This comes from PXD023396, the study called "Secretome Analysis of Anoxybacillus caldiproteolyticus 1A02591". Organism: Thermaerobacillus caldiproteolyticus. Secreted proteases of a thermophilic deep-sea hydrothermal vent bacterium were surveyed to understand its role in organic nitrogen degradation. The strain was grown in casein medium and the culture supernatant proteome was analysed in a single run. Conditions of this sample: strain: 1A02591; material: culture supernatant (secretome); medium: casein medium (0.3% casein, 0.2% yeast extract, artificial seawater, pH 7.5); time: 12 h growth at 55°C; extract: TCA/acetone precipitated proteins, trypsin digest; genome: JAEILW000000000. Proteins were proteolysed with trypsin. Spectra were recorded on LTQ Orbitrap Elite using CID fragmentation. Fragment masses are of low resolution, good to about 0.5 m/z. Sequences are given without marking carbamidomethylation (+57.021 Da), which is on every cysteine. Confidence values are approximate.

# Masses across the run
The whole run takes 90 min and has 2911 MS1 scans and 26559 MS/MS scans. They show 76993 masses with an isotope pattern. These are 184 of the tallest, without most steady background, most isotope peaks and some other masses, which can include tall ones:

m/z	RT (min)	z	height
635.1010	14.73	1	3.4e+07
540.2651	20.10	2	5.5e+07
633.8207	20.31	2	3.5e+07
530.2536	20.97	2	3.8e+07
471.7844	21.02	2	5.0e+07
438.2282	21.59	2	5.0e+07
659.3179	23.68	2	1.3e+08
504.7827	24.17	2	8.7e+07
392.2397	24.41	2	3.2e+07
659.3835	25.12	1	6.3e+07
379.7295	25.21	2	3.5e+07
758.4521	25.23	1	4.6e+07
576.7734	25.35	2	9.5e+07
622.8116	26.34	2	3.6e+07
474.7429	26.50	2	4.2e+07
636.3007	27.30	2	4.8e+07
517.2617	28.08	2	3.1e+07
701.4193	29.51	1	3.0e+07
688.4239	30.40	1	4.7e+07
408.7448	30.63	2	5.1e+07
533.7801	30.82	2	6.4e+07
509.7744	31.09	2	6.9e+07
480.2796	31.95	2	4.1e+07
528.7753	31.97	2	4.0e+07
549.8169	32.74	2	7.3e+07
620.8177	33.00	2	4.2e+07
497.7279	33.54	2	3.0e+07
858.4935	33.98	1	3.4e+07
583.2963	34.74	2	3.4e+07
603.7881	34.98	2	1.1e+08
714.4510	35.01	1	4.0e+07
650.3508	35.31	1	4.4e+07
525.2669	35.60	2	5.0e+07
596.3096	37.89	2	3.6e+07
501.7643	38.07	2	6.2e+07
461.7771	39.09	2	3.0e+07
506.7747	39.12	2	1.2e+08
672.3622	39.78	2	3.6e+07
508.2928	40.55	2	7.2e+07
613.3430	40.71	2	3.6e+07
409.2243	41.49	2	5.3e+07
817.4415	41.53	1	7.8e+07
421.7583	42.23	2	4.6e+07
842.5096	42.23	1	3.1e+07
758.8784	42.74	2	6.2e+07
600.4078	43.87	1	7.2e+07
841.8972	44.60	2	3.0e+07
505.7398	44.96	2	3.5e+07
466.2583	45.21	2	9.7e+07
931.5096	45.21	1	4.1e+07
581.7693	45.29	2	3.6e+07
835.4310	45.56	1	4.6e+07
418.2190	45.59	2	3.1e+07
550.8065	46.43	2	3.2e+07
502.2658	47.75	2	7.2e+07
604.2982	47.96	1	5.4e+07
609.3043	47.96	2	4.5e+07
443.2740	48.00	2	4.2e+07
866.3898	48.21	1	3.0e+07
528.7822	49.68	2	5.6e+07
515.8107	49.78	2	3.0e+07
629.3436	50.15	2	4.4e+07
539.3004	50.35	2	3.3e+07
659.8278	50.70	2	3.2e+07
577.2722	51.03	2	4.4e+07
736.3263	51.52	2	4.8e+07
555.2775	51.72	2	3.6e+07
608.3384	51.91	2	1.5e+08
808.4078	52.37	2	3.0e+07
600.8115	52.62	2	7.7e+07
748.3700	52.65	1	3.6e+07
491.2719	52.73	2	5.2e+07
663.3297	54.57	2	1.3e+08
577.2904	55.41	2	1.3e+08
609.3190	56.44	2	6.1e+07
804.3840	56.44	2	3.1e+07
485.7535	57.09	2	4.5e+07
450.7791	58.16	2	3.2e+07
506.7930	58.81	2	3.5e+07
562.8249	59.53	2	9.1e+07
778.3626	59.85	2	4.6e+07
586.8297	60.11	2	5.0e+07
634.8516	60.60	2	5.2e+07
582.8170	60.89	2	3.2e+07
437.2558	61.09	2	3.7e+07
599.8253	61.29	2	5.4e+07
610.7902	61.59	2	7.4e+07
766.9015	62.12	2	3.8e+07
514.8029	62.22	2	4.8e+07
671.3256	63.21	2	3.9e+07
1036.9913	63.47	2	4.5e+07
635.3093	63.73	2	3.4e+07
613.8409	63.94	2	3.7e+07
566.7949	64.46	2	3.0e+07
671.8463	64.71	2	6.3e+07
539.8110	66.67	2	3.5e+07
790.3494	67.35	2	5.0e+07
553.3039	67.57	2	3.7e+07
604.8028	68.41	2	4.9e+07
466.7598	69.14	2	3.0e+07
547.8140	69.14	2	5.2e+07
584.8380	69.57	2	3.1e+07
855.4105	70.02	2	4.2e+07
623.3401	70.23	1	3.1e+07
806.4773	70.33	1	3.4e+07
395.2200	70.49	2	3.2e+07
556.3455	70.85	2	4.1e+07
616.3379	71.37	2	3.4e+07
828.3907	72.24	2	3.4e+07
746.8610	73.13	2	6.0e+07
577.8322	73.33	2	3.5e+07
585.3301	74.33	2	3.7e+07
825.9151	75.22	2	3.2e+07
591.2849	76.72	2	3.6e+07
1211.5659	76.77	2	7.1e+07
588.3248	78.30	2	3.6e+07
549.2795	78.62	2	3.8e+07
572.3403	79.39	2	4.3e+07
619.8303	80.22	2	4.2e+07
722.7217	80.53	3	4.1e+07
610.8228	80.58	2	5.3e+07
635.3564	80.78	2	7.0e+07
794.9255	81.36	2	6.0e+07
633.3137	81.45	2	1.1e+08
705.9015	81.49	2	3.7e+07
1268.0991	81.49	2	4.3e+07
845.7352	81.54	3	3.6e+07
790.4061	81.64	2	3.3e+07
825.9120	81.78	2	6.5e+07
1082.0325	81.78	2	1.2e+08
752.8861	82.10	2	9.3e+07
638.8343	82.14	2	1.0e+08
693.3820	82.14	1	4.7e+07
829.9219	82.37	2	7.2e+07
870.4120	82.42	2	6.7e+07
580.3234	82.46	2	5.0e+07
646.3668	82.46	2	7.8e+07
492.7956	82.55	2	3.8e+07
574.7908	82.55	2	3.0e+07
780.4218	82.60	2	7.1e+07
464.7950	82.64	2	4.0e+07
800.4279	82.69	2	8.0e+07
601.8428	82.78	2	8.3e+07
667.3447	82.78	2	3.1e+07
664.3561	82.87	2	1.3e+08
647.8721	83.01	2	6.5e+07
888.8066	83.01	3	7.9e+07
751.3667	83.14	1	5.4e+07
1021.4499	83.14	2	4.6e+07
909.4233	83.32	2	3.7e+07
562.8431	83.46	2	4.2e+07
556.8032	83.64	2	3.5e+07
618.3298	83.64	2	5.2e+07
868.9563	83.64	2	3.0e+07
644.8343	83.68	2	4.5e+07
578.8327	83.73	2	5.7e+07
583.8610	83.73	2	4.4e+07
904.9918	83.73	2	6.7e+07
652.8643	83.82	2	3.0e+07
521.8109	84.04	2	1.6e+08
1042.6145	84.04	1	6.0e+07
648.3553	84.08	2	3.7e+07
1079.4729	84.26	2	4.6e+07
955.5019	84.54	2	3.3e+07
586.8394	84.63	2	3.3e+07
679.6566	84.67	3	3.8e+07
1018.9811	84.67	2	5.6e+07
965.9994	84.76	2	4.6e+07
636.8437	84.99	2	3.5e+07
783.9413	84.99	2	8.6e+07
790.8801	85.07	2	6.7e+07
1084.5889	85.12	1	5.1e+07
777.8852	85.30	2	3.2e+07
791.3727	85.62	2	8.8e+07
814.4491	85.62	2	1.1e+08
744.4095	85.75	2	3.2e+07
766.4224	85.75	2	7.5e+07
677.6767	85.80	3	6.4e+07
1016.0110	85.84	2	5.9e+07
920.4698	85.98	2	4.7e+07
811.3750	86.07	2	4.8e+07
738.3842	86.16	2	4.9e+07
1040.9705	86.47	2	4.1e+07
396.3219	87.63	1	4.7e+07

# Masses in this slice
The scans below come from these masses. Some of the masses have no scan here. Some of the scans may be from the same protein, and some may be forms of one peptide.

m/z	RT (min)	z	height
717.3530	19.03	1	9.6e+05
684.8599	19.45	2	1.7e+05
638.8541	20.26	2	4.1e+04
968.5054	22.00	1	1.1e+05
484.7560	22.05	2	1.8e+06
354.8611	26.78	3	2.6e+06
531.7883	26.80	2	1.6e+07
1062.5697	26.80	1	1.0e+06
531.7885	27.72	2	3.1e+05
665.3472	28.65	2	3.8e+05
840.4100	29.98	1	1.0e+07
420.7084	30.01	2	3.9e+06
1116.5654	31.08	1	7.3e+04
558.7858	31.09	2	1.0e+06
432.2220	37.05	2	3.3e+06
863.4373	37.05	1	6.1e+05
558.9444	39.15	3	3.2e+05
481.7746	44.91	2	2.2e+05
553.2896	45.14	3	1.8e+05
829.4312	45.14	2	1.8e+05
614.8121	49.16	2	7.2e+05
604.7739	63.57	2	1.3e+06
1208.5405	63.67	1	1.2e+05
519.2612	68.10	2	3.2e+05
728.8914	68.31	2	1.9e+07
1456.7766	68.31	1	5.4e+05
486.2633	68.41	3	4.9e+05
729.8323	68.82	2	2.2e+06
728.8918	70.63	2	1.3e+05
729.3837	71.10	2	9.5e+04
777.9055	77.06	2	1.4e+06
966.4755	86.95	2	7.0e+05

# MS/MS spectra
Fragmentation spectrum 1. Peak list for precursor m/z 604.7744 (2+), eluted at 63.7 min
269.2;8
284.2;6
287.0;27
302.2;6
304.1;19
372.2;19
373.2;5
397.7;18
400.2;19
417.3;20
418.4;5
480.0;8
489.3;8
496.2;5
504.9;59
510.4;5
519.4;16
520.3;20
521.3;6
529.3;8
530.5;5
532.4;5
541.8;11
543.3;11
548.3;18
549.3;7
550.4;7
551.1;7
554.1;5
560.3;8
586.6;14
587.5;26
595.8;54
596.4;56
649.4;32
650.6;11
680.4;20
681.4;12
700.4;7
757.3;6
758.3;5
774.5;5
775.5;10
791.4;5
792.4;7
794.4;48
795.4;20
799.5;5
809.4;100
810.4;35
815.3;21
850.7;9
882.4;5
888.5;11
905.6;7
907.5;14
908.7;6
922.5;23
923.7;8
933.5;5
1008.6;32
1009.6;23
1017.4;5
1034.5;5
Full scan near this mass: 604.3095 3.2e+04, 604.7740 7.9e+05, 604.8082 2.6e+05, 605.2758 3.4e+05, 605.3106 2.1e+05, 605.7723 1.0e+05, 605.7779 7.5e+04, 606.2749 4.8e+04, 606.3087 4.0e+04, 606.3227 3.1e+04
Leading candidate: DGNICTMIER
Assignment confidence: very high
From: Putative YphP/YqiW family bacilliredoxin (HNR31_000129, A0A7V9Z3H3, Thermaerobacillus caldiproteolyticus)
Peak assignments: 269.2 (b(3)-H2O) | 287.0 (b(3)) | 304.1 (y(2)) | 372.2 (a(4)) | 400.2 (b(4)) | 417.3 (y(3)) | 418.4 (y(3) 13C) | 548.3 (y(4)) | 549.3 (y(4) 13C) | 560.3 (b(5)) | 595.8 (prec-H2O++) | 649.4 (y(5)) | 650.6 (y(5) 13C) | 791.4 (y(6)-H2O) | 809.4 (y(6)) | 810.4 (y(6) 13C) | 922.5 (y(7)) | 1017.4 (b(9)-NH3) | 1034.5 (b(9))

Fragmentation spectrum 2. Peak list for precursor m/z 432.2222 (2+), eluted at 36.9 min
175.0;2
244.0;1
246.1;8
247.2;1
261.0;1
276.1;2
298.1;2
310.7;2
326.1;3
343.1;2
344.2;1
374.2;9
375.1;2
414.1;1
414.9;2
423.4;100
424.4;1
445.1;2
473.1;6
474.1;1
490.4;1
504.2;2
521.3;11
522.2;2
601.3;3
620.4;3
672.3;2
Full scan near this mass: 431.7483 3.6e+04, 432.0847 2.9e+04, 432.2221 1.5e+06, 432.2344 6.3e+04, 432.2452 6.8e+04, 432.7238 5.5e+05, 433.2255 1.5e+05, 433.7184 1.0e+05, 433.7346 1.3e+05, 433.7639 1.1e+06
Leading candidate: QDVFQAR
Assignment confidence: very high
From: Aconitate hydratase (HNR31_003237, A0A7V9Z9G2, Thermaerobacillus caldiproteolyticus)
Peak assignments: 246.1 (y(2)) | 326.1 (b(3)-NH3) | 343.1 (b(3)) | 374.2 (y(3)) | 375.1 (y(3) 13C) | 423.4 (prec-H2O++) | 473.1 (b(4)-NH3) | 474.1 (b(4)-NH3 13C) | 521.3 (y(4)) | 522.2 (y(4) 13C) | 601.3 (b(5)-NH3) | 620.4 (y(5))

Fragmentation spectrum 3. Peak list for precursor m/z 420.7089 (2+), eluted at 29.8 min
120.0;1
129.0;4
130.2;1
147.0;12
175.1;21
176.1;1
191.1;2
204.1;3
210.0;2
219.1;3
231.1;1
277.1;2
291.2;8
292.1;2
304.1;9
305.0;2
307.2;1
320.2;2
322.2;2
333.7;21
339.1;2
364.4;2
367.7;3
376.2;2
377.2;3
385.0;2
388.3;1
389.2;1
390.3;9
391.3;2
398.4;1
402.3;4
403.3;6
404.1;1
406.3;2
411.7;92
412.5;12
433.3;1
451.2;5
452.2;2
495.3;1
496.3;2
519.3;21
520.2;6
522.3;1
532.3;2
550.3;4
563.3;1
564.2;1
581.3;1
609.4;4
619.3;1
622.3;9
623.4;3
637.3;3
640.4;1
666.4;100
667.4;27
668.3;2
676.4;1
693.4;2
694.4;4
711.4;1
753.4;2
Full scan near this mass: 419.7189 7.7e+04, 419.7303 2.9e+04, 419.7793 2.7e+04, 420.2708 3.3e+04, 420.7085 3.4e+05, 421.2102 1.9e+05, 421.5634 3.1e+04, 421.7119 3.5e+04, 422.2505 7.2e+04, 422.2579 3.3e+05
Leading candidate: SSFEVSGK
Assignment confidence: very high
From: Aconitate hydratase (HNR31_003237, A0A7V9Z9G2, Thermaerobacillus caldiproteolyticus)
Peak assignments: 147.0 (a(2) or y(1)) | 175.1 (b(2)) | 204.1 (y(2)) | 291.2 (y(3)) | 304.1 (b(3)-H2O) | 322.2 (b(3)) | 333.7 (y(6)++) | 377.2 (y(7)++) | 390.3 (y(4)) | 391.3 (y(4) 13C) | 411.7 (prec-H2O++) | 451.2 (b(4)) | 452.2 (b(4) 13C) | 519.3 (y(5)) | 520.2 (y(5) 13C) | 550.3 (b(5)) | 609.4 (a(6)) | 637.3 (b(6)) | 666.4 (y(6)) | 667.4 (y(6) 13C) | 694.4 (b(7)) | 753.4 (y(7))

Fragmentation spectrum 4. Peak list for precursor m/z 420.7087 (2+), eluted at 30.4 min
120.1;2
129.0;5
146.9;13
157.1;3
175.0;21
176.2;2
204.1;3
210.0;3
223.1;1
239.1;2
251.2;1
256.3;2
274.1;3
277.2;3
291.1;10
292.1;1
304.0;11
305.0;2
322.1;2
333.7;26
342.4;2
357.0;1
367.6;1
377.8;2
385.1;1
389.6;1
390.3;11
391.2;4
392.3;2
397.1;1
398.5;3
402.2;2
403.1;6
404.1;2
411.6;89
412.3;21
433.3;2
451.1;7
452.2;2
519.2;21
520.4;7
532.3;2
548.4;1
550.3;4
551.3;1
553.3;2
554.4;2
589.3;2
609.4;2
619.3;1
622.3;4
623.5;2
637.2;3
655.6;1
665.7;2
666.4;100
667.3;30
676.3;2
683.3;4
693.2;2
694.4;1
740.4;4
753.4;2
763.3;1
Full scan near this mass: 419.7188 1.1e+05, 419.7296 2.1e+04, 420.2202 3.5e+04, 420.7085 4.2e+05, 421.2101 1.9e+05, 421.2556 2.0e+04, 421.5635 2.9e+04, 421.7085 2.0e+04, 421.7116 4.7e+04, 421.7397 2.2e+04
The same precursor as scan 3. The peaks in common include that scan's b(6), y(2), y(3), y(4), y(5), y(6), y(6)++ and y(7).
Leading candidate: SSFEVSGK
Assignment confidence: very high
From: Aconitate hydratase (HNR31_003237, A0A7V9Z9G2, Thermaerobacillus caldiproteolyticus)
Peak assignments: 129.0 (y(1)-H2O) | 146.9 (a(2) or y(1)) | 157.1 (b(2)-H2O) | 175.0 (b(2)) | 204.1 (y(2)) | 274.1 (y(3)-NH3) | 291.1 (y(3)) | 304.0 (b(3)-H2O) | 333.7 (y(6)++) | 390.3 (y(4)) | 411.6 (prec-H2O++) | 433.3 (b(4)-H2O) | 451.1 (b(4)) | 452.2 (b(4) 13C) | 519.2 (y(5)) | 550.3 (b(5)) | 551.3 (b(5) 13C) | 637.2 (b(6)) | 666.4 (y(6)) | 667.3 (y(6) 13C) | 676.3 (b(7)-H2O) | 753.4 (y(7))

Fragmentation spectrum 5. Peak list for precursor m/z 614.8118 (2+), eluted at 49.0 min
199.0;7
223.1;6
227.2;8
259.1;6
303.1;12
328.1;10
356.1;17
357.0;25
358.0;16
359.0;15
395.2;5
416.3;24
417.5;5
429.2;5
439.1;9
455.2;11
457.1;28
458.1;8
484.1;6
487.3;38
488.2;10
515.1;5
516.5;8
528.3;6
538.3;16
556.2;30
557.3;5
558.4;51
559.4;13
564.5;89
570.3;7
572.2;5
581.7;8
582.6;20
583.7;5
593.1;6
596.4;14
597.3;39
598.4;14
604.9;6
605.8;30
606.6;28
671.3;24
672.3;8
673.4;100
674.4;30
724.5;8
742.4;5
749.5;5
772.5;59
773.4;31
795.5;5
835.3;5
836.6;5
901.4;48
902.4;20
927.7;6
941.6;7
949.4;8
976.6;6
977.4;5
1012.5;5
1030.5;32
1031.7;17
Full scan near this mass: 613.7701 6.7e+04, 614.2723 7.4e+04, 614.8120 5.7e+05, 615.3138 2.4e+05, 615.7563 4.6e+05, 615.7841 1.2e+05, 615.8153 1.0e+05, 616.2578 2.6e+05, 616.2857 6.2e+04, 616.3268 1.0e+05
Leading candidate: TPEEVDAALQR
Assignment confidence: very high
From: Putative YphP/YqiW family bacilliredoxin (HNR31_000129, A0A7V9Z3H3, Thermaerobacillus caldiproteolyticus)
Peak assignments: 199.0 (b(2)) | 303.1 (y(2)) | 328.1 (b(3)) | 416.3 (y(3)) | 417.5 (y(3) 13C) | 429.2 (a(4)) | 439.1 (b(4)-H2O) | 457.1 (b(4)) | 458.1 (b(4) 13C) | 487.3 (y(4)) | 488.2 (y(4) 13C) | 528.3 (a(5)) | 538.3 (b(5)-H2O) | 556.2 (b(5)) | 557.3 (b(5) 13C) | 558.4 (y(5)) | 559.4 (y(5) 13C) | 564.5 (y(10)++) | 605.8 (prec-H2O++) | 671.3 (b(6)) | 672.3 (b(6) 13C) | 673.4 (y(6)) | 674.4 (y(6) 13C) | 742.4 (b(7)) | 772.5 (y(7)) | 773.4 (y(7) 13C) | 795.5 (b(8)-H2O) | 901.4 (y(8)) | 902.4 (y(8) 13C) | 1012.5 (y(9)-H2O) | 1030.5 (y(9)) | 1031.7 (y(9) 13C)

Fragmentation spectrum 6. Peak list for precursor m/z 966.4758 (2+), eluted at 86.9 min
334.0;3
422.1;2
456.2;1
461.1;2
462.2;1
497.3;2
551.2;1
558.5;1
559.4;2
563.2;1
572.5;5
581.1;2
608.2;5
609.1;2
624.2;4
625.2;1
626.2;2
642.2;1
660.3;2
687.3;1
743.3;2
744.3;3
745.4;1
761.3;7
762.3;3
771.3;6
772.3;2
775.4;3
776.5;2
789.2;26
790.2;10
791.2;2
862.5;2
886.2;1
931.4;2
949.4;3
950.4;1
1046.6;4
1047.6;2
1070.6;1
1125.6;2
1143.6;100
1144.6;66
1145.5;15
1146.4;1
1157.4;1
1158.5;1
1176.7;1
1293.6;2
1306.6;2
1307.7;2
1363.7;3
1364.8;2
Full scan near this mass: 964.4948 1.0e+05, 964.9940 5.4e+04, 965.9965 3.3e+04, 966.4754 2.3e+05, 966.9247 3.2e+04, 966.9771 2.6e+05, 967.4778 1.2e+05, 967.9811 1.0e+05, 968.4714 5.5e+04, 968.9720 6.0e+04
Leading candidate: EYFEGYPPSSPSFALLK
Assignment confidence: high
From: Putative YphP/YqiW family bacilliredoxin (HNR31_000129, A0A7V9Z3H3, Thermaerobacillus caldiproteolyticus)
Peak assignments: 422.1 (b(3)-H2O) | 572.5 (y(11)++) | 608.2 (b(5)-H2O) | 761.3 (a(6)) | 771.3 (b(6)-H2O) | 772.3 (b(6)-H2O 13C) | 775.4 (y(7)) | 776.5 (y(7) 13C) | 789.2 (b(6)) | 790.2 (b(6) 13C) | 862.5 (y(8)) | 949.4 (y(9)) | 950.4 (y(9) 13C) | 1046.6 (y(10)) | 1047.6 (y(10) 13C) | 1143.6 (y(11)) | 1144.6 (y(11) 13C) | 1157.4 (b(10)) | 1306.6 (y(12)) | 1307.7 (y(12) 13C) | 1363.7 (y(13)) | 1364.8 (y(13) 13C)

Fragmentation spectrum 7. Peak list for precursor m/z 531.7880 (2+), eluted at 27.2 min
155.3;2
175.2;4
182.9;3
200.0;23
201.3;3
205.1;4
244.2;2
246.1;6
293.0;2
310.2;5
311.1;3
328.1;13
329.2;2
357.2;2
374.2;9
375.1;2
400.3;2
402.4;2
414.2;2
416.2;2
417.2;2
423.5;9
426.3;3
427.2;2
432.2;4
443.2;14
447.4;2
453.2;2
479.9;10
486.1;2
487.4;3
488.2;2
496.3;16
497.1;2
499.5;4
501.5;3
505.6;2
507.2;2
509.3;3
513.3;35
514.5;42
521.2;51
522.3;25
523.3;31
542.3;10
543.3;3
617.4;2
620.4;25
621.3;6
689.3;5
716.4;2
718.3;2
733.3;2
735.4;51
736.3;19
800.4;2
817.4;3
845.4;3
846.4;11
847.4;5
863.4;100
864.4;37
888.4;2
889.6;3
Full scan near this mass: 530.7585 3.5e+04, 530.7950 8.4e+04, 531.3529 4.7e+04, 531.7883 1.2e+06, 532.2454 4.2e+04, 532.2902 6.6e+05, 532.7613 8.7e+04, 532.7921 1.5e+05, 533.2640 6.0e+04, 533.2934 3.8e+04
Relative to scan 2, this peptide measures about 199.13 Da heavier. The peaks in common include that scan's y(2), y(3), y(4) and y(5). Shifted by that mass: scan 2's b(3) to 542.3 (b(5) here).
Leading candidate: AKQDVFQAR
Assignment confidence: very high
From: Aconitate hydratase (HNR31_003237, A0A7V9Z9G2, Thermaerobacillus caldiproteolyticus)
Peak assignments: 175.2 (y(1)) | 200.0 (b(2)) | 246.1 (y(2)) | 310.2 (b(3)-H2O) | 328.1 (b(3)) | 357.2 (y(3)-NH3) | 374.2 (y(3)) | 375.1 (y(3) 13C) | 423.5 (y(7)-H2O++) | 432.2 (y(7)++) | 443.2 (b(4)) | 496.3 (y(8)++) | 521.2 (y(4)) | 542.3 (b(5)) | 543.3 (b(5) 13C) | 620.4 (y(5)) | 621.3 (y(5) 13C) | 689.3 (b(6)) | 718.3 (y(6)-NH3) | 735.4 (y(6)) | 736.3 (y(6) 13C) | 817.4 (b(7)) | 845.4 (y(7)-H2O) | 846.4 (y(7)-NH3) | 847.4 (y(7)-NH3 13C) | 863.4 (y(7)) | 864.4 (y(7) 13C) | 888.4 (b(8))

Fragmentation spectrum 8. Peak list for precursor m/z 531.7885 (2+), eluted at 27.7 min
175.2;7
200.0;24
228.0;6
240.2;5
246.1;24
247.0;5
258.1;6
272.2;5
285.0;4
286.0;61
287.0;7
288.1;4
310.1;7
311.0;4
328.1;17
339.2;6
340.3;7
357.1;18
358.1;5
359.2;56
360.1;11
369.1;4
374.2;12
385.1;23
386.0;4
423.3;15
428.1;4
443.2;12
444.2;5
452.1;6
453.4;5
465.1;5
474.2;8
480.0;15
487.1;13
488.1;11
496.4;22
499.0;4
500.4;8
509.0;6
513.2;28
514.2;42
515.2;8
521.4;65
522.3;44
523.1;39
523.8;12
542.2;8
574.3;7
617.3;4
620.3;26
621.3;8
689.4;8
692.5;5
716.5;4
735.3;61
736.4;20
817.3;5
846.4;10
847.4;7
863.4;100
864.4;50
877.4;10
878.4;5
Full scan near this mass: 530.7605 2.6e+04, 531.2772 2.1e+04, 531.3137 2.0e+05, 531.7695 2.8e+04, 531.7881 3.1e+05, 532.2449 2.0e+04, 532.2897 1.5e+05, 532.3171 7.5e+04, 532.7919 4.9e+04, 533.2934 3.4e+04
Same precursor as scan 7. Shared peaks include scan 7's y(1), y(2), y(3), y(4), y(5), y(6), y(7) and y(8)++.
Leading candidate: AKQDVFQAR
Assignment confidence: very high
From: Aconitate hydratase (HNR31_003237, A0A7V9Z9G2, Thermaerobacillus caldiproteolyticus)
Peak assignments: 175.2 (y(1)) | 200.0 (b(2)) | 228.0 (y(2)-H2O) | 246.1 (y(2)) | 310.1 (b(3)-H2O) | 328.1 (b(3)) | 357.1 (y(3)-NH3) | 358.1 (y(3)-NH3 13C) | 374.2 (y(3)) | 423.3 (y(7)-H2O++) | 443.2 (b(4)) | 444.2 (b(4) 13C) | 496.4 (y(8)++) | 521.4 (y(4)) | 542.2 (b(5)) | 620.3 (y(5)) | 621.3 (y(5) 13C) | 689.4 (b(6)) | 735.3 (y(6)) | 736.4 (y(6) 13C) | 817.3 (b(7)) | 846.4 (y(7)-NH3) | 847.4 (y(7)-NH3 13C) | 863.4 (y(7)) | 864.4 (y(7) 13C)

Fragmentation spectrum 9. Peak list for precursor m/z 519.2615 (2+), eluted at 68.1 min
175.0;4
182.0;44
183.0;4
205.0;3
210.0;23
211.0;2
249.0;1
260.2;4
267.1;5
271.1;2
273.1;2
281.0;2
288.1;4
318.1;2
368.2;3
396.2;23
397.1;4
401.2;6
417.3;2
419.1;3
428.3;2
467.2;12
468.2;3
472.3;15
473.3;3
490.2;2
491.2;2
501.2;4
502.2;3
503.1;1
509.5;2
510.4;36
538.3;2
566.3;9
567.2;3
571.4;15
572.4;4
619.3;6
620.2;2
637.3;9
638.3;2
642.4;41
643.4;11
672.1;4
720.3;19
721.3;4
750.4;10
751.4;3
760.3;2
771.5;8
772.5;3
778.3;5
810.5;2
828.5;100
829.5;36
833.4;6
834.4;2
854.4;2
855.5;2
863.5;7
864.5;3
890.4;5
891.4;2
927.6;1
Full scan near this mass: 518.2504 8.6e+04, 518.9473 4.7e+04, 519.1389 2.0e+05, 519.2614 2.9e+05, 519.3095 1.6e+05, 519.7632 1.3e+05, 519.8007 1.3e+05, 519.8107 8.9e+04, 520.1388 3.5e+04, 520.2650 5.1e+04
Leading candidate: FGLTEDDLK
Assignment confidence: very high
From: 2-oxoglutarate dehydrogenase E1 component (odhA, A0A7V9Z8V9, Thermaerobacillus caldiproteolyticus)
Peak assignments: 205.0 (b(2)) | 260.2 (y(2)) | 318.1 (b(3)) | 401.2 (b(4)-H2O) | 417.3 (y(7)++) | 419.1 (b(4)) | 472.3 (y(4)-H2O) | 473.3 (y(4)-H2O 13C) | 490.2 (y(4)) | 510.4 (prec-H2O++) | 619.3 (y(5)) | 620.2 (y(5) 13C) | 720.3 (y(6)) | 721.3 (y(6) 13C) | 750.4 (a(7)) | 760.3 (b(7)-H2O) | 778.3 (b(7)) | 833.4 (y(7)) | 834.4 (y(7) 13C) | 890.4 (y(8))

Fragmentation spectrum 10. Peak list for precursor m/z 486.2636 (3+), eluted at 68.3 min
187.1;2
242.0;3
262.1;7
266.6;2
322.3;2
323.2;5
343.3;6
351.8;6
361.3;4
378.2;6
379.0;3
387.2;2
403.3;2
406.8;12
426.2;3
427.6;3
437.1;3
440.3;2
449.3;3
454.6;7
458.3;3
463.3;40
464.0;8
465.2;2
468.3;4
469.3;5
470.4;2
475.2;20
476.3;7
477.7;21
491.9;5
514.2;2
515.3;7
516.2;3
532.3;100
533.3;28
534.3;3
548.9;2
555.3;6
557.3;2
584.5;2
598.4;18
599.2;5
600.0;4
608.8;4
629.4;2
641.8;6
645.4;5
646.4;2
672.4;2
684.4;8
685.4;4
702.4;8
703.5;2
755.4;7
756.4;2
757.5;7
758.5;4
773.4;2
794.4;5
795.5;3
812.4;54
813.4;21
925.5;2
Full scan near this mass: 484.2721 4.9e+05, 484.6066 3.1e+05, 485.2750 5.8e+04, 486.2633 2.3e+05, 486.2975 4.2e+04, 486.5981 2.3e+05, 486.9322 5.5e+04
Leading candidate: LQALEEAGIGNVSR
Assignment confidence: very high
From: Aconitate hydratase (HNR31_003237, A0A7V9Z9G2, Thermaerobacillus caldiproteolyticus)
Peak assignments: 262.1 (y(2)) | 351.8 (y(7)++) | 361.3 (y(3)) | 387.2 (y(8)++) | 406.8 (b(8)++) | 426.2 (b(4)) | 463.3 (b(9)++) | 475.2 (y(4)) | 476.3 (y(4) 13C) | 515.3 (y(5)-NH3) | 532.3 (y(5)) | 533.3 (y(5) 13C) | 555.3 (b(5)) | 598.4 (b(12)++) | 641.8 (b(13)++) | 645.4 (y(6)) | 646.4 (y(6) 13C) | 672.4 (y(13)++) | 684.4 (b(6) or y(7)-H2O) | 702.4 (y(7)) | 703.5 (y(7) 13C) | 755.4 (b(7)) | 773.4 (y(8)) | 794.4 (b(8)-H2O) | 795.5 (b(8)-H2O 13C) | 812.4 (b(8)) | 813.4 (b(8) 13C) | 925.5 (b(9))

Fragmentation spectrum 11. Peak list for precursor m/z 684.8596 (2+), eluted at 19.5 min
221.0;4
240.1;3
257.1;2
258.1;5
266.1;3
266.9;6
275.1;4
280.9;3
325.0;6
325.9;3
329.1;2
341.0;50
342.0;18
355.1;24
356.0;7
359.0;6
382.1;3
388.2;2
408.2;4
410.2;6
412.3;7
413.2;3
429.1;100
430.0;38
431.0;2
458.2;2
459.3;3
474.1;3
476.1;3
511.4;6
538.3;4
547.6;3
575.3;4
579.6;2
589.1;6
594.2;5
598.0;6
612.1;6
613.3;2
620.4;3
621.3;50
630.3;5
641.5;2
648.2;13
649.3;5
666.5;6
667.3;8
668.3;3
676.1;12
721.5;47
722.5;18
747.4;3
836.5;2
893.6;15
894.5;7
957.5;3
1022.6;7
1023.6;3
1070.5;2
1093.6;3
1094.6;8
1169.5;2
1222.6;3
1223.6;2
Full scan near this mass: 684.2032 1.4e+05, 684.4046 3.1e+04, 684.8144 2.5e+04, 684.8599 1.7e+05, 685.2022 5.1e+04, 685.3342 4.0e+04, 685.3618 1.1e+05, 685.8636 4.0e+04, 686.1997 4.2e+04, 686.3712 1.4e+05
Leading candidate: SSTAEGDPIVHKK
Assignment confidence: very high
From: 2-oxoglutarate dehydrogenase E1 component (odhA, A0A7V9Z8V9, Thermaerobacillus caldiproteolyticus)
Peak assignments: 275.1 (y(2)) | 329.1 (b(4)-H2O) | 412.3 (y(3)) | 413.2 (y(3) 13C) | 458.2 (b(5)-H2O) | 511.4 (y(4)) | 630.3 (b(7)-H2O) | 648.2 (b(7)) | 649.3 (b(7) 13C) | 676.1 (prec-H2O++) | 721.5 (y(6)) | 722.5 (y(6) 13C) | 836.5 (y(7)) | 893.6 (y(8)) | 894.5 (y(8) 13C) | 957.5 (b(10)) | 1022.6 (y(9)) | 1023.6 (y(9) 13C) | 1093.6 (y(10)) | 1094.6 (b(11)) | 1222.6 (b(12)) | 1223.6 (b(12) 13C)

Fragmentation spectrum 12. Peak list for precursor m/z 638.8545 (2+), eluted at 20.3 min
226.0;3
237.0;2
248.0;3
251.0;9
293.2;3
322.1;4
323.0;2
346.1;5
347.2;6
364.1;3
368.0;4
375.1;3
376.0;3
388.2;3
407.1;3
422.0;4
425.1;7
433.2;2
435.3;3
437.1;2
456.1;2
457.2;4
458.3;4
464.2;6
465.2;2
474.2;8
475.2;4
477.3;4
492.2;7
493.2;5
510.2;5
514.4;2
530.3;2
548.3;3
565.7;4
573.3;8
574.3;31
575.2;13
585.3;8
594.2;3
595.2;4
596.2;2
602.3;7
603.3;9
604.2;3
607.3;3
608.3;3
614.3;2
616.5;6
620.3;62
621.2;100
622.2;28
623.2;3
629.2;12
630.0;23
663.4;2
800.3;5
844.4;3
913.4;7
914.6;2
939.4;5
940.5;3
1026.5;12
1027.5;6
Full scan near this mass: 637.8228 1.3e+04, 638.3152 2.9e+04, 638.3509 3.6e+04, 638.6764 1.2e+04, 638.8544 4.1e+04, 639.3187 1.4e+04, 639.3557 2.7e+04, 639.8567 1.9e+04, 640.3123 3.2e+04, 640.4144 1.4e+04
Leading candidate: HLILHDDKTGK
Assignment confidence: high
From: 2-oxoglutarate dehydrogenase E1 component (odhA, A0A7V9Z8V9, Thermaerobacillus caldiproteolyticus)
Peak assignments: 251.0 (b(2)) | 346.1 (b(3)-H2O) | 364.1 (b(3)) | 433.2 (y(4)) | 477.3 (b(4)) | 530.3 (y(5)-H2O) | 548.3 (y(5)) | 614.3 (b(5)) | 630.0 (prec-H2O++) | 663.4 (y(6)) | 800.3 (y(7)) | 844.4 (b(7)) | 913.4 (y(8)) | 1026.5 (y(9)) | 1027.5 (y(9) 13C)

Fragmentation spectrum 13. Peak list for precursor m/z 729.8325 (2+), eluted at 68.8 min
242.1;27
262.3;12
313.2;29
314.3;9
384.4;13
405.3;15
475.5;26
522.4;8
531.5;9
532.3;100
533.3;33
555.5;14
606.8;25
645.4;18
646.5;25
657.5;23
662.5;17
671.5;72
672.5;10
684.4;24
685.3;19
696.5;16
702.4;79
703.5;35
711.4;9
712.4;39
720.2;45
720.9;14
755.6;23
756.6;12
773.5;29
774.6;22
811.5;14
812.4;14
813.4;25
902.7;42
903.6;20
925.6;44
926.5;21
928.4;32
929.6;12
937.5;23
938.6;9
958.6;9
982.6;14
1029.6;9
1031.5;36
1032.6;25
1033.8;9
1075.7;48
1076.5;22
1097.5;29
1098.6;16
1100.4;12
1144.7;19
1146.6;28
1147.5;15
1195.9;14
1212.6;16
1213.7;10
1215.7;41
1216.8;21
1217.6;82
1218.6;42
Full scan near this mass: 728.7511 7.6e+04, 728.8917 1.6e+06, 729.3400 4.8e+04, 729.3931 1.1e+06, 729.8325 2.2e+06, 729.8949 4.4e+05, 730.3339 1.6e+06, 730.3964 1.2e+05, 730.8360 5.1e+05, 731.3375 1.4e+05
Leading candidate: LQAAFDKYCDEV
Assignment confidence: very high
From: Putative YphP/YqiW family bacilliredoxin (HNR31_000129, A0A7V9Z3H3, Thermaerobacillus caldiproteolyticus)
Peak assignments: 242.1 (b(2)) | 313.2 (b(3)) | 384.4 (b(4)) | 531.5 (b(5)) | 646.5 (b(6)) | 671.5 (b(11)++) | 685.3 (y(5)) | 720.9 (prec-H2O++) | 813.4 (y(6)) | 928.4 (y(7)) | 929.6 (y(7) 13C) | 937.5 (b(8)) | 938.6 (b(8) 13C) | 1075.7 (y(8)) | 1076.5 (y(8) 13C) | 1097.5 (b(9)) | 1098.6 (b(9) 13C) | 1146.6 (y(9)) | 1147.5 (y(9) 13C) | 1212.6 (b(10)) | 1213.7 (b(10) 13C) | 1217.6 (y(10)) | 1218.6 (y(10) 13C)

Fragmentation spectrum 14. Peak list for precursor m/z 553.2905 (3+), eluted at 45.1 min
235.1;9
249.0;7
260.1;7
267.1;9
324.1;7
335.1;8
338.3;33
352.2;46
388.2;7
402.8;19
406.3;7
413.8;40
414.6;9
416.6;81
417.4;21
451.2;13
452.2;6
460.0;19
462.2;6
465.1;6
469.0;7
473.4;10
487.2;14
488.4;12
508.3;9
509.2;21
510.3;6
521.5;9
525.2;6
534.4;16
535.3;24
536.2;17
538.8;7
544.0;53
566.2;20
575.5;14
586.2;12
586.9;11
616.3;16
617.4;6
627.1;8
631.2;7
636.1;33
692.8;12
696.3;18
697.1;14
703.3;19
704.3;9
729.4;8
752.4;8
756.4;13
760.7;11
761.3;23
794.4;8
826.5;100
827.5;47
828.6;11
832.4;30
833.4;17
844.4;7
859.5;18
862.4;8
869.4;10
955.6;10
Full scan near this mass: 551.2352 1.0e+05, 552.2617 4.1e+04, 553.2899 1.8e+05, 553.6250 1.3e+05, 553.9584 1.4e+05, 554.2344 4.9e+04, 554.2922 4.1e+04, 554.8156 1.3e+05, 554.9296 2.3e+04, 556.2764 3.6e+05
Leading candidate: HEIEGHEPIEVIQK
Assignment confidence: very high
From: Putative YphP/YqiW family bacilliredoxin (HNR31_000129, A0A7V9Z3H3, Thermaerobacillus caldiproteolyticus)
Peak assignments: 249.0 (b(2)-H2O) | 267.1 (b(2)) | 352.2 (a(3)) | 388.2 (y(3)) | 413.8 (y(7)++) | 416.6 (b(7)++) | 465.1 (b(8)++) | 487.2 (y(4)) | 509.2 (b(4)) | 510.3 (b(4) 13C) | 566.2 (b(5)) | 575.5 (y(10)++) | 586.2 (b(10)++) | 616.3 (y(5)) | 617.4 (y(5) 13C) | 636.1 (b(11)++) | 692.8 (b(12)++) | 696.3 (y(12)++) | 703.3 (b(6)) | 704.3 (b(6) 13C) | 729.4 (y(6)) | 756.4 (b(13)++) | 826.5 (y(7)) | 827.5 (y(7) 13C) | 832.4 (b(7)) | 833.4 (b(7) 13C) | 955.6 (y(8))

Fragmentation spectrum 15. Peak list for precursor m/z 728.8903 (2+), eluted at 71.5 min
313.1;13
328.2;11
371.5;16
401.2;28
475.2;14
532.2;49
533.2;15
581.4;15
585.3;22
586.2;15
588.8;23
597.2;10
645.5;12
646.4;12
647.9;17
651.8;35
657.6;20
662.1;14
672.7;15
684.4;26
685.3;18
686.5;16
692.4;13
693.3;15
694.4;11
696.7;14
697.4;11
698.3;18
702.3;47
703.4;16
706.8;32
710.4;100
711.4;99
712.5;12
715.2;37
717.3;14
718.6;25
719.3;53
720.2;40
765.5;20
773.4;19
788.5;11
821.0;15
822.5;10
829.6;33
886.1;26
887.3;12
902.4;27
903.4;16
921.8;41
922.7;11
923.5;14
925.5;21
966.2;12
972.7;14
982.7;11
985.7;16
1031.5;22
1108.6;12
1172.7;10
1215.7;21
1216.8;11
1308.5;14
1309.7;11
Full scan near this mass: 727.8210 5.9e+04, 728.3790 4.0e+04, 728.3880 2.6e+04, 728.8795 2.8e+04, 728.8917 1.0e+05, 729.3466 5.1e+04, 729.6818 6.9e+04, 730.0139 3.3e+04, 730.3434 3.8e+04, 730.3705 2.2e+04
The same neutral mass as scan 10, at another charge, but 3 min later. Recurring here: scan 10's b(9), y(4), y(5), y(6), y(7) and y(8).
Leading candidate: LQALEEAGIGNVSR
Assignment confidence: very high
From: Aconitate hydratase (HNR31_003237, A0A7V9Z9G2, Thermaerobacillus caldiproteolyticus)
Peak assignments: 313.1 (b(3)) | 475.2 (y(4)) | 532.2 (y(5)) | 533.2 (y(5) 13C) | 645.5 (y(6)) | 684.4 (b(6)) | 702.3 (y(7)) | 703.4 (y(7) 13C) | 773.4 (y(8)) | 902.4 (y(9)) | 903.4 (y(9) 13C) | 925.5 (b(9)) | 1031.5 (y(10)) | 1215.7 (y(12)) | 1216.8 (y(12) 13C)

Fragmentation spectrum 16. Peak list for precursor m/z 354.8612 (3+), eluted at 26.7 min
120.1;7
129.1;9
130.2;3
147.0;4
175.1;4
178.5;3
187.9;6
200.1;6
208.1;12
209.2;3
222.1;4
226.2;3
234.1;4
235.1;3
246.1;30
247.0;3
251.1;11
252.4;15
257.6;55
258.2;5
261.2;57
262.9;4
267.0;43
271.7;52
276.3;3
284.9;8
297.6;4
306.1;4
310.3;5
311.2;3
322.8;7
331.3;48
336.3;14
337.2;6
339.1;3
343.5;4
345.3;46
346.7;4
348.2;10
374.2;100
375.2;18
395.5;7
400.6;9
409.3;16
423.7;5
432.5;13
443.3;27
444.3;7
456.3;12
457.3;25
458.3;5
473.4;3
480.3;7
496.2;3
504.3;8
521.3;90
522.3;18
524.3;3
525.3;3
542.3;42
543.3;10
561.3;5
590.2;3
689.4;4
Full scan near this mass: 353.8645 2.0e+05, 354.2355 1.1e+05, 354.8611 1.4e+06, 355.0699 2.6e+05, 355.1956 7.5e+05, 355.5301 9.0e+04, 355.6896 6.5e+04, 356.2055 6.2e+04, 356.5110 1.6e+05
The same neutral mass as scan 7, in a different charge state and at about the same time. Recurring here: scan 7's b(4), b(5), b(6), y(1), y(2), y(3), y(4) and y(7)++.
Leading candidate: AKQDVFQAR
Assignment confidence: very high
From: Aconitate hydratase (HNR31_003237, A0A7V9Z9G2, Thermaerobacillus caldiproteolyticus)
Peak assignments: 120.1 (imm. F) | 175.1 (y(1)) | 200.1 (b(2)) | 246.1 (y(2)) | 261.2 (y(4)++) | 271.7 (b(5)++) | 331.3 (y(8)+++) | 336.3 (b(6)-H2O++) | 345.3 (b(6)++) | 374.2 (y(3)) | 375.2 (y(3) 13C) | 409.3 (b(7)++) | 432.5 (y(7)++) | 443.3 (b(4)) | 444.3 (b(4) 13C) | 504.3 (y(4)-NH3) | 521.3 (y(4)) | 522.3 (y(4) 13C) | 524.3 (b(5)-H2O) | 542.3 (b(5)) | 543.3 (b(5) 13C) | 689.4 (b(6))

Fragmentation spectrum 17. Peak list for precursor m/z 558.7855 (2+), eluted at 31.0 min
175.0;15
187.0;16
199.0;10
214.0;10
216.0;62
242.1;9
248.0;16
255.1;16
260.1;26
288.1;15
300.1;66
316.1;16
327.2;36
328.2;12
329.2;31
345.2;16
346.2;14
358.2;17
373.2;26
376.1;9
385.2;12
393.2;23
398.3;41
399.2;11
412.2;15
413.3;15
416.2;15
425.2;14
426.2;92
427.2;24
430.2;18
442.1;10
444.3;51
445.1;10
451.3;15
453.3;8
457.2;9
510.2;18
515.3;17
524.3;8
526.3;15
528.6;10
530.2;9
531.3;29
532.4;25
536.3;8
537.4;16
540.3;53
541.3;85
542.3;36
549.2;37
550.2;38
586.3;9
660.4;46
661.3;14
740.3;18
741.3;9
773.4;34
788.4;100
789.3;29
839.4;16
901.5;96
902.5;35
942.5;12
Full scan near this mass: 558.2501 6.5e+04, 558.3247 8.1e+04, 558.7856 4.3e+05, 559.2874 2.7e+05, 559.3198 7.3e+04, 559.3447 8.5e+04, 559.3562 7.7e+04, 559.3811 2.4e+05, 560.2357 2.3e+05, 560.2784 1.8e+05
Leading candidate: SQIQEDQIR
Assignment confidence: very high
From: Nucleotide-binding protein HNR31_001658 (HNR31_001658, A0A7V9Z6B6, Thermaerobacillus caldiproteolyticus)
Peak assignments: 175.0 (y(1)) | 199.0 (b(2)-NH3) | 216.0 (b(2)) | 288.1 (y(2)) | 329.2 (b(3)) | 398.3 (y(3)-H2O) | 399.2 (y(3)-H2O 13C) | 416.2 (y(3)) | 451.3 (y(7)++) | 457.2 (b(4)) | 515.3 (y(8)++) | 531.3 (y(4)) | 586.3 (b(5)) | 660.4 (y(5)) | 661.3 (y(5) 13C) | 788.4 (y(6)) | 789.3 (y(6) 13C) | 901.5 (y(7)) | 902.5 (y(7) 13C) | 942.5 (b(8))

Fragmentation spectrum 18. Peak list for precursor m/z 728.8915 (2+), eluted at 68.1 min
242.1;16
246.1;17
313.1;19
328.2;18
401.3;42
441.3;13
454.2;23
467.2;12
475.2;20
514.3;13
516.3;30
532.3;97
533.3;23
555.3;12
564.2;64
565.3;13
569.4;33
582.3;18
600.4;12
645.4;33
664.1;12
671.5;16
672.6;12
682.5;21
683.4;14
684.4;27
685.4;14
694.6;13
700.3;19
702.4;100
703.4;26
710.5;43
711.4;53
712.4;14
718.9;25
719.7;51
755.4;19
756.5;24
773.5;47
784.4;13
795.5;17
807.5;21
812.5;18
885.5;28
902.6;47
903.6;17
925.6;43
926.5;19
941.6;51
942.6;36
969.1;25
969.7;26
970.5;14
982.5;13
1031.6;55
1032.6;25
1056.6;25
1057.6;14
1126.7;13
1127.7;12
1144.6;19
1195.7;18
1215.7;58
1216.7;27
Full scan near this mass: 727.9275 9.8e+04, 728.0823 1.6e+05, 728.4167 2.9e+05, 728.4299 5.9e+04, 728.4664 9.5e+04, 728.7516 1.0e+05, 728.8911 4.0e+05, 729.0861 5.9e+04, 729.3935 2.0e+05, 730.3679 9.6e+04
Same neutral mass as scan 10, at another charge and at about the same time. The peaks in common include that scan's b(7), b(8), b(9), y(4), y(5), y(6), y(7) and y(8).
Leading candidate: LQALEEAGIGNVSR
Assignment confidence: very high
From: Aconitate hydratase (HNR31_003237, A0A7V9Z9G2, Thermaerobacillus caldiproteolyticus)
Peak assignments: 242.1 (b(2)) | 313.1 (b(3)) | 475.2 (y(4)) | 514.3 (y(5)-H2O) | 516.3 (y(10)++) | 532.3 (y(5)) | 533.3 (y(5) 13C) | 555.3 (b(5)) | 645.4 (y(6)) | 684.4 (b(6)) | 702.4 (y(7)) | 703.4 (y(7) 13C) | 719.7 (prec-H2O++) | 755.4 (b(7)) | 756.5 (y(8)-NH3) | 773.5 (y(8)) | 784.4 (a(8)) | 795.5 (b(8)-NH3) | 812.5 (b(8)) | 885.5 (y(9)-NH3) | 902.6 (y(9)) | 903.6 (y(9) 13C) | 925.6 (b(9)) | 926.5 (b(9) 13C) | 982.5 (b(10)) | 1031.6 (y(10)) | 1032.6 (y(10) 13C) | 1144.6 (y(11)) | 1195.7 (b(12)) | 1215.7 (y(12)) | 1216.7 (y(12) 13C)

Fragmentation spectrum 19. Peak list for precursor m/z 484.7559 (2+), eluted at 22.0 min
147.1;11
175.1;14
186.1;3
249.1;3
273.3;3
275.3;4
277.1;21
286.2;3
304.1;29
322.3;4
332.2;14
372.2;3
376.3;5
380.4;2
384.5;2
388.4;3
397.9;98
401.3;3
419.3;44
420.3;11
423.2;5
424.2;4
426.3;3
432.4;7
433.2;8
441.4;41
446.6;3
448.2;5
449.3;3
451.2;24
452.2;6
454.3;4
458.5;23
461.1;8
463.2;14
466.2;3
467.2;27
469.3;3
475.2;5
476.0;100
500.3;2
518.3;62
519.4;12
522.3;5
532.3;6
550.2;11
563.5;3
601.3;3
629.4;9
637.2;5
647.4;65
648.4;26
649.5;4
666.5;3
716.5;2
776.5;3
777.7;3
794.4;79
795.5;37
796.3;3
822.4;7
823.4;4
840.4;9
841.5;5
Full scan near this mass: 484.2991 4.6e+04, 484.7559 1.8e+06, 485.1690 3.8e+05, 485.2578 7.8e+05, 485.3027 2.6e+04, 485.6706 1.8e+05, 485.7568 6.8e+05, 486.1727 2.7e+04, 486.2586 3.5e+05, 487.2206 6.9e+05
Relative to scan 3, the neutral mass is about 128.09 Da heavier. Shared peaks include scan 3's b(2), b(3), b(4), b(5) and b(6). Shifted by that mass: scan 3's b(7) to 822.4 (b(8) here), y(2) to 332.2 (y(3) here), y(3) to 419.3 (y(4) here), y(4) to 518.3 (y(5) here), y(5) to 647.4 (y(6) here).
Leading candidate: SSFEVSGKK
Assignment confidence: very high
From: Aconitate hydratase (HNR31_003237, A0A7V9Z9G2, Thermaerobacillus caldiproteolyticus)
Peak assignments: 147.1 (y(1) or a(2)) | 175.1 (b(2)) | 275.3 (y(2)) | 304.1 (b(3)-H2O) | 322.3 (b(3)) | 332.2 (y(3)) | 397.9 (y(7)++) | 401.3 (y(4)-H2O) | 419.3 (y(4)) | 420.3 (y(4) 13C) | 423.2 (a(4)) | 433.2 (b(4)-H2O) | 441.4 (y(8)++) | 451.2 (b(4)) | 452.2 (b(4) 13C) | 476.0 (prec-H2O++) | 500.3 (y(5)-H2O) | 518.3 (y(5)) | 519.4 (y(5) 13C) | 522.3 (a(5)) | 532.3 (b(5)-H2O) | 550.2 (b(5)) | 629.4 (y(6)-H2O) | 637.2 (b(6)) | 647.4 (y(6)) | 648.4 (y(6) 13C) | 776.5 (y(7)-H2O) | 794.4 (y(7)) | 795.5 (y(7) 13C) | 822.4 (b(8)) | 823.4 (b(8) 13C)

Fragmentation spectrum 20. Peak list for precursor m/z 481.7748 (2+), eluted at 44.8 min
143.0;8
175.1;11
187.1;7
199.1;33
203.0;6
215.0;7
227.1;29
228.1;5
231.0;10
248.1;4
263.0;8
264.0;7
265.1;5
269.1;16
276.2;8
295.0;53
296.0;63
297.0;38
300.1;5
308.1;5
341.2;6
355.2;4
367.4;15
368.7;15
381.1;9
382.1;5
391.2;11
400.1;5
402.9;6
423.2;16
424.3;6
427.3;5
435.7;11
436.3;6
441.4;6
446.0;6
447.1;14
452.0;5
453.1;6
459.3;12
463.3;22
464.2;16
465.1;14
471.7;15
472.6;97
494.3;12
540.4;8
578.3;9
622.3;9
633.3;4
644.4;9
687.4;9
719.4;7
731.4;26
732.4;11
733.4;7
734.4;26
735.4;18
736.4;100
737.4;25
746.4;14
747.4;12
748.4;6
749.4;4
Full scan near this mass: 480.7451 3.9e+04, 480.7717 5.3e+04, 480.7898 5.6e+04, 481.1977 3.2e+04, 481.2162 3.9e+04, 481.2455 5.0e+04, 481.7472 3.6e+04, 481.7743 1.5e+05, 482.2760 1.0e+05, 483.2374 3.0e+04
Leading candidate: IINQAFTR
Assignment confidence: very high
From: 2-oxoglutarate dehydrogenase E1 component (odhA, A0A7V9Z8V9, Thermaerobacillus caldiproteolyticus)
Peak assignments: 175.1 (y(1)) | 199.1 (a(2)) | 227.1 (b(2)) | 276.2 (y(2)) | 341.2 (b(3)) | 368.7 (y(6)++) | 423.2 (y(3)) | 424.3 (y(3) 13C) | 472.6 (prec-H2O++) | 494.3 (y(4)) | 540.4 (b(5)) | 622.3 (y(5)) | 687.4 (b(6)) | 719.4 (y(6)-NH3) | 736.4 (y(6)) | 737.4 (y(6) 13C)

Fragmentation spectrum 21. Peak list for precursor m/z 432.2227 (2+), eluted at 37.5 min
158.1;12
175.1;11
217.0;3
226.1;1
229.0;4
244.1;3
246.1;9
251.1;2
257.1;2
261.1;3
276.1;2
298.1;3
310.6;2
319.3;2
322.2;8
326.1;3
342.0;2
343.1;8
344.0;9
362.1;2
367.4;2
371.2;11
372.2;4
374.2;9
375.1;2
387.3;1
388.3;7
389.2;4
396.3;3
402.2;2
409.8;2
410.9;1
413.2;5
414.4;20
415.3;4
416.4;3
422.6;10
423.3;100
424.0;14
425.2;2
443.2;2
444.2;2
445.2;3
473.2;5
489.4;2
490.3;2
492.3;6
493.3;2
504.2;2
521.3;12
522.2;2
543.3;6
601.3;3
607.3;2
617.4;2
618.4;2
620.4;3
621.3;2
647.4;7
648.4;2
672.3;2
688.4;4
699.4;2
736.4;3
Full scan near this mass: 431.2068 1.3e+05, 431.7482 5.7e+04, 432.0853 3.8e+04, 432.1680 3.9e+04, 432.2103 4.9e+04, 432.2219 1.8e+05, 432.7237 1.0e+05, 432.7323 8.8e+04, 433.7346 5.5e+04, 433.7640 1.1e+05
Same precursor as scan 2. Shared peaks include that scan's b(3), y(2), y(3), y(4) and y(5).
Leading candidate: QDVFQAR
Assignment confidence: very high
From: Aconitate hydratase (HNR31_003237, A0A7V9Z9G2, Thermaerobacillus caldiproteolyticus)
Peak assignments: 158.1 (y(1)-NH3) | 175.1 (y(1)) | 244.1 (b(2)) | 246.1 (y(2)) | 261.1 (y(4)++) | 326.1 (b(3)-NH3) | 343.1 (b(3)) | 374.2 (y(3)) | 375.1 (y(3) 13C) | 423.3 (prec-H2O++) | 473.2 (b(4)-NH3) | 521.3 (y(4)) | 522.2 (y(4) 13C) | 601.3 (b(5)-NH3) | 620.4 (y(5)) | 621.3 (y(5) 13C)

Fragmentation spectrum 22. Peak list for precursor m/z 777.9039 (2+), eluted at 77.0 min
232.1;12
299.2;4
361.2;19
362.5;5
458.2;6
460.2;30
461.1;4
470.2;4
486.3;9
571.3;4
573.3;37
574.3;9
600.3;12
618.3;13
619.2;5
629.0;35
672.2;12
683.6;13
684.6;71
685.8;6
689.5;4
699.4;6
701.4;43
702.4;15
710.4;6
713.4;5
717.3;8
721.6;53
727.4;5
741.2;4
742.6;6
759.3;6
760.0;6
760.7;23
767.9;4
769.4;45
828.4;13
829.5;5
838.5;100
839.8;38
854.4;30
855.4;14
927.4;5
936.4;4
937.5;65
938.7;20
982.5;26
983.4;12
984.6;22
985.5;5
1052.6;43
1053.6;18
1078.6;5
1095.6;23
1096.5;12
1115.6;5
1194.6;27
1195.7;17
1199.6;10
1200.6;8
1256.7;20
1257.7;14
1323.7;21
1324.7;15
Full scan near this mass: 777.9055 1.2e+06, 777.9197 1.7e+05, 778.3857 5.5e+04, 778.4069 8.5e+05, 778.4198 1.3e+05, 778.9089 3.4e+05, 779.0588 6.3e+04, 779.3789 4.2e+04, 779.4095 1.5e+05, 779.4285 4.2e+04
Leading candidate: unidentified

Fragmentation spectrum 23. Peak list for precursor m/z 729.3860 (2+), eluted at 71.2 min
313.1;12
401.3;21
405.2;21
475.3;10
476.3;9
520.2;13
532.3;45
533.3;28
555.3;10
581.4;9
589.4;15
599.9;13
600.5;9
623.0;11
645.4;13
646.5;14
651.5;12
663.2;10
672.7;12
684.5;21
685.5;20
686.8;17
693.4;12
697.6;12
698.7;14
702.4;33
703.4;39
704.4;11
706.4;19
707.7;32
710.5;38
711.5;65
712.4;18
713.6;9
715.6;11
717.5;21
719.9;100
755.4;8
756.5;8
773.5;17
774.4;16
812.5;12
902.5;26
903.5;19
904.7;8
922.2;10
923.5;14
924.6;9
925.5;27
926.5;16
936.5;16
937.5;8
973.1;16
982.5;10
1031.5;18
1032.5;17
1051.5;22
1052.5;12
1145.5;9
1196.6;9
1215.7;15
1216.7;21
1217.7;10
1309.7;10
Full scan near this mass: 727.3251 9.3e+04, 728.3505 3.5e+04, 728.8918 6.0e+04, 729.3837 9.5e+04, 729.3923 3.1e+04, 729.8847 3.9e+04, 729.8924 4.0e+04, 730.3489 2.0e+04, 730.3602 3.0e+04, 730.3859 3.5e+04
Relative to scan 10, this peptide measures about 0.99 Da heavier. The peaks in common include that scan's b(5), b(7), b(8) and b(9).
Leading candidate: LQALEEAGIGN[Deamidated]VSR
Assignment confidence: high
From: Aconitate hydratase (HNR31_003237, A0A7V9Z9G2, Thermaerobacillus caldiproteolyticus)
Peak assignments: 313.1 (b(3)) | 476.3 (y(4)) | 533.3 (y(5)) | 555.3 (b(5)) | 684.5 (b(6)) | 703.4 (y(7)) | 704.4 (y(7) 13C) | 719.9 (prec-H2O++) | 755.4 (b(7)) | 774.4 (y(8)) | 812.5 (b(8)) | 903.5 (y(9)) | 904.7 (y(9) 13C) | 925.5 (b(9)) | 926.5 (b(9) 13C) | 982.5 (b(10)) | 1032.5 (y(10)) | 1145.5 (y(11)) | 1196.6 (b(12)) | 1216.7 (y(12)) | 1217.7 (y(12) 13C)

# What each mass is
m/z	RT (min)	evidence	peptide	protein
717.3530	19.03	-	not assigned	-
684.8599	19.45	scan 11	SSTAEGDPIVHKK	odhA
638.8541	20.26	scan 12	HLILHDDKTGK	odhA
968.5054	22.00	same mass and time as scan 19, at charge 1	SSFEVSGKK	Aconitate hydratase (A0A7V9Z9G2)
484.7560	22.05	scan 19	SSFEVSGKK	Aconitate hydratase (A0A7V9Z9G2)
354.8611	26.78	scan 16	AKQDVFQAR	Aconitate hydratase (A0A7V9Z9G2)
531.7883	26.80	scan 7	AKQDVFQAR	Aconitate hydratase (A0A7V9Z9G2)
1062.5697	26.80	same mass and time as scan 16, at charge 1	AKQDVFQAR	Aconitate hydratase (A0A7V9Z9G2)
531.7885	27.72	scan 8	AKQDVFQAR	Aconitate hydratase (A0A7V9Z9G2)
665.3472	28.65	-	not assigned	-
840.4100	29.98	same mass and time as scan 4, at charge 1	SSFEVSGK	Aconitate hydratase (A0A7V9Z9G2)
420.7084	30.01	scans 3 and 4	SSFEVSGK	Aconitate hydratase (A0A7V9Z9G2)
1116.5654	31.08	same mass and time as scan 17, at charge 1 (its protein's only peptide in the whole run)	SQIQEDQIR	Nucleotide-binding protein HNR31_001658 (A0A7V9Z6B6) (rests on one peptide)
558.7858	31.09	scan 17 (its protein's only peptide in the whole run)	SQIQEDQIR	Nucleotide-binding protein HNR31_001658 (A0A7V9Z6B6) (rests on one peptide)
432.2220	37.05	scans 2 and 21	QDVFQAR	Aconitate hydratase (A0A7V9Z9G2)
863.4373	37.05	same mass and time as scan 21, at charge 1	QDVFQAR	Aconitate hydratase (A0A7V9Z9G2)
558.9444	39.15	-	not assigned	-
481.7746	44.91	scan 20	IINQAFTR	odhA
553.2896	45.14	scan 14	HEIEGHEPIEVIQK	Putative YphP/YqiW family bacilliredoxin (A0A7V9Z3H3)
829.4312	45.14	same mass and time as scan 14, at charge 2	HEIEGHEPIEVIQK	Putative YphP/YqiW family bacilliredoxin (A0A7V9Z3H3)
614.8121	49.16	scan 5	TPEEVDAALQR	Putative YphP/YqiW family bacilliredoxin (A0A7V9Z3H3)
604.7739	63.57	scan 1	DGNICTMIER	Putative YphP/YqiW family bacilliredoxin (A0A7V9Z3H3)
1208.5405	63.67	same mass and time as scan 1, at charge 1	DGNICTMIER	Putative YphP/YqiW family bacilliredoxin (A0A7V9Z3H3)
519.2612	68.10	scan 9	FGLTEDDLK	odhA
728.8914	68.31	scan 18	LQALEEAGIGNVSR	Aconitate hydratase (A0A7V9Z9G2)
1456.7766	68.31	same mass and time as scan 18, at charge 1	LQALEEAGIGNVSR	Aconitate hydratase (A0A7V9Z9G2)
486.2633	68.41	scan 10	LQALEEAGIGNVSR	Aconitate hydratase (A0A7V9Z9G2)
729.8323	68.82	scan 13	LQAAFDKYCDEV	Putative YphP/YqiW family bacilliredoxin (A0A7V9Z3H3)
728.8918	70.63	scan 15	LQALEEAGIGNVSR	Aconitate hydratase (A0A7V9Z9G2)
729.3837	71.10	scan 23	LQALEEAGIGN[Deamidated]VSR	Aconitate hydratase (A0A7V9Z9G2)
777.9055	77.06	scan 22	not assigned	-
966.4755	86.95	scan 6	EYFEGYPPSSPSFALLK	Putative YphP/YqiW family bacilliredoxin (A0A7V9Z3H3)

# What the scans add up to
- Scans 1, 5, 6, 13 and 14: 5 peptides of Putative YphP/YqiW family bacilliredoxin (HNR31_000129, A0A7V9Z3H3, Thermaerobacillus caldiproteolyticus). These scans cover residues 30-40 and 93-145 of its 145 residues.
- Scans 2, 3, 4, 7, 8, 10, 15, 16, 18, 19, 21 and 23: 5 peptides of Aconitate hydratase (HNR31_003237, A0A7V9Z9G2, Thermaerobacillus caldiproteolyticus). These scans cover residues 2-19 and 25-38 of its 903 residues.
- Scans 9, 11, 12 and 20: 4 peptides of 2-oxoglutarate dehydrogenase E1 component (odhA, A0A7V9Z8V9, Thermaerobacillus caldiproteolyticus). These scans cover residues 117-125, 635-645, 921-933 and 938-945 of its 946 residues.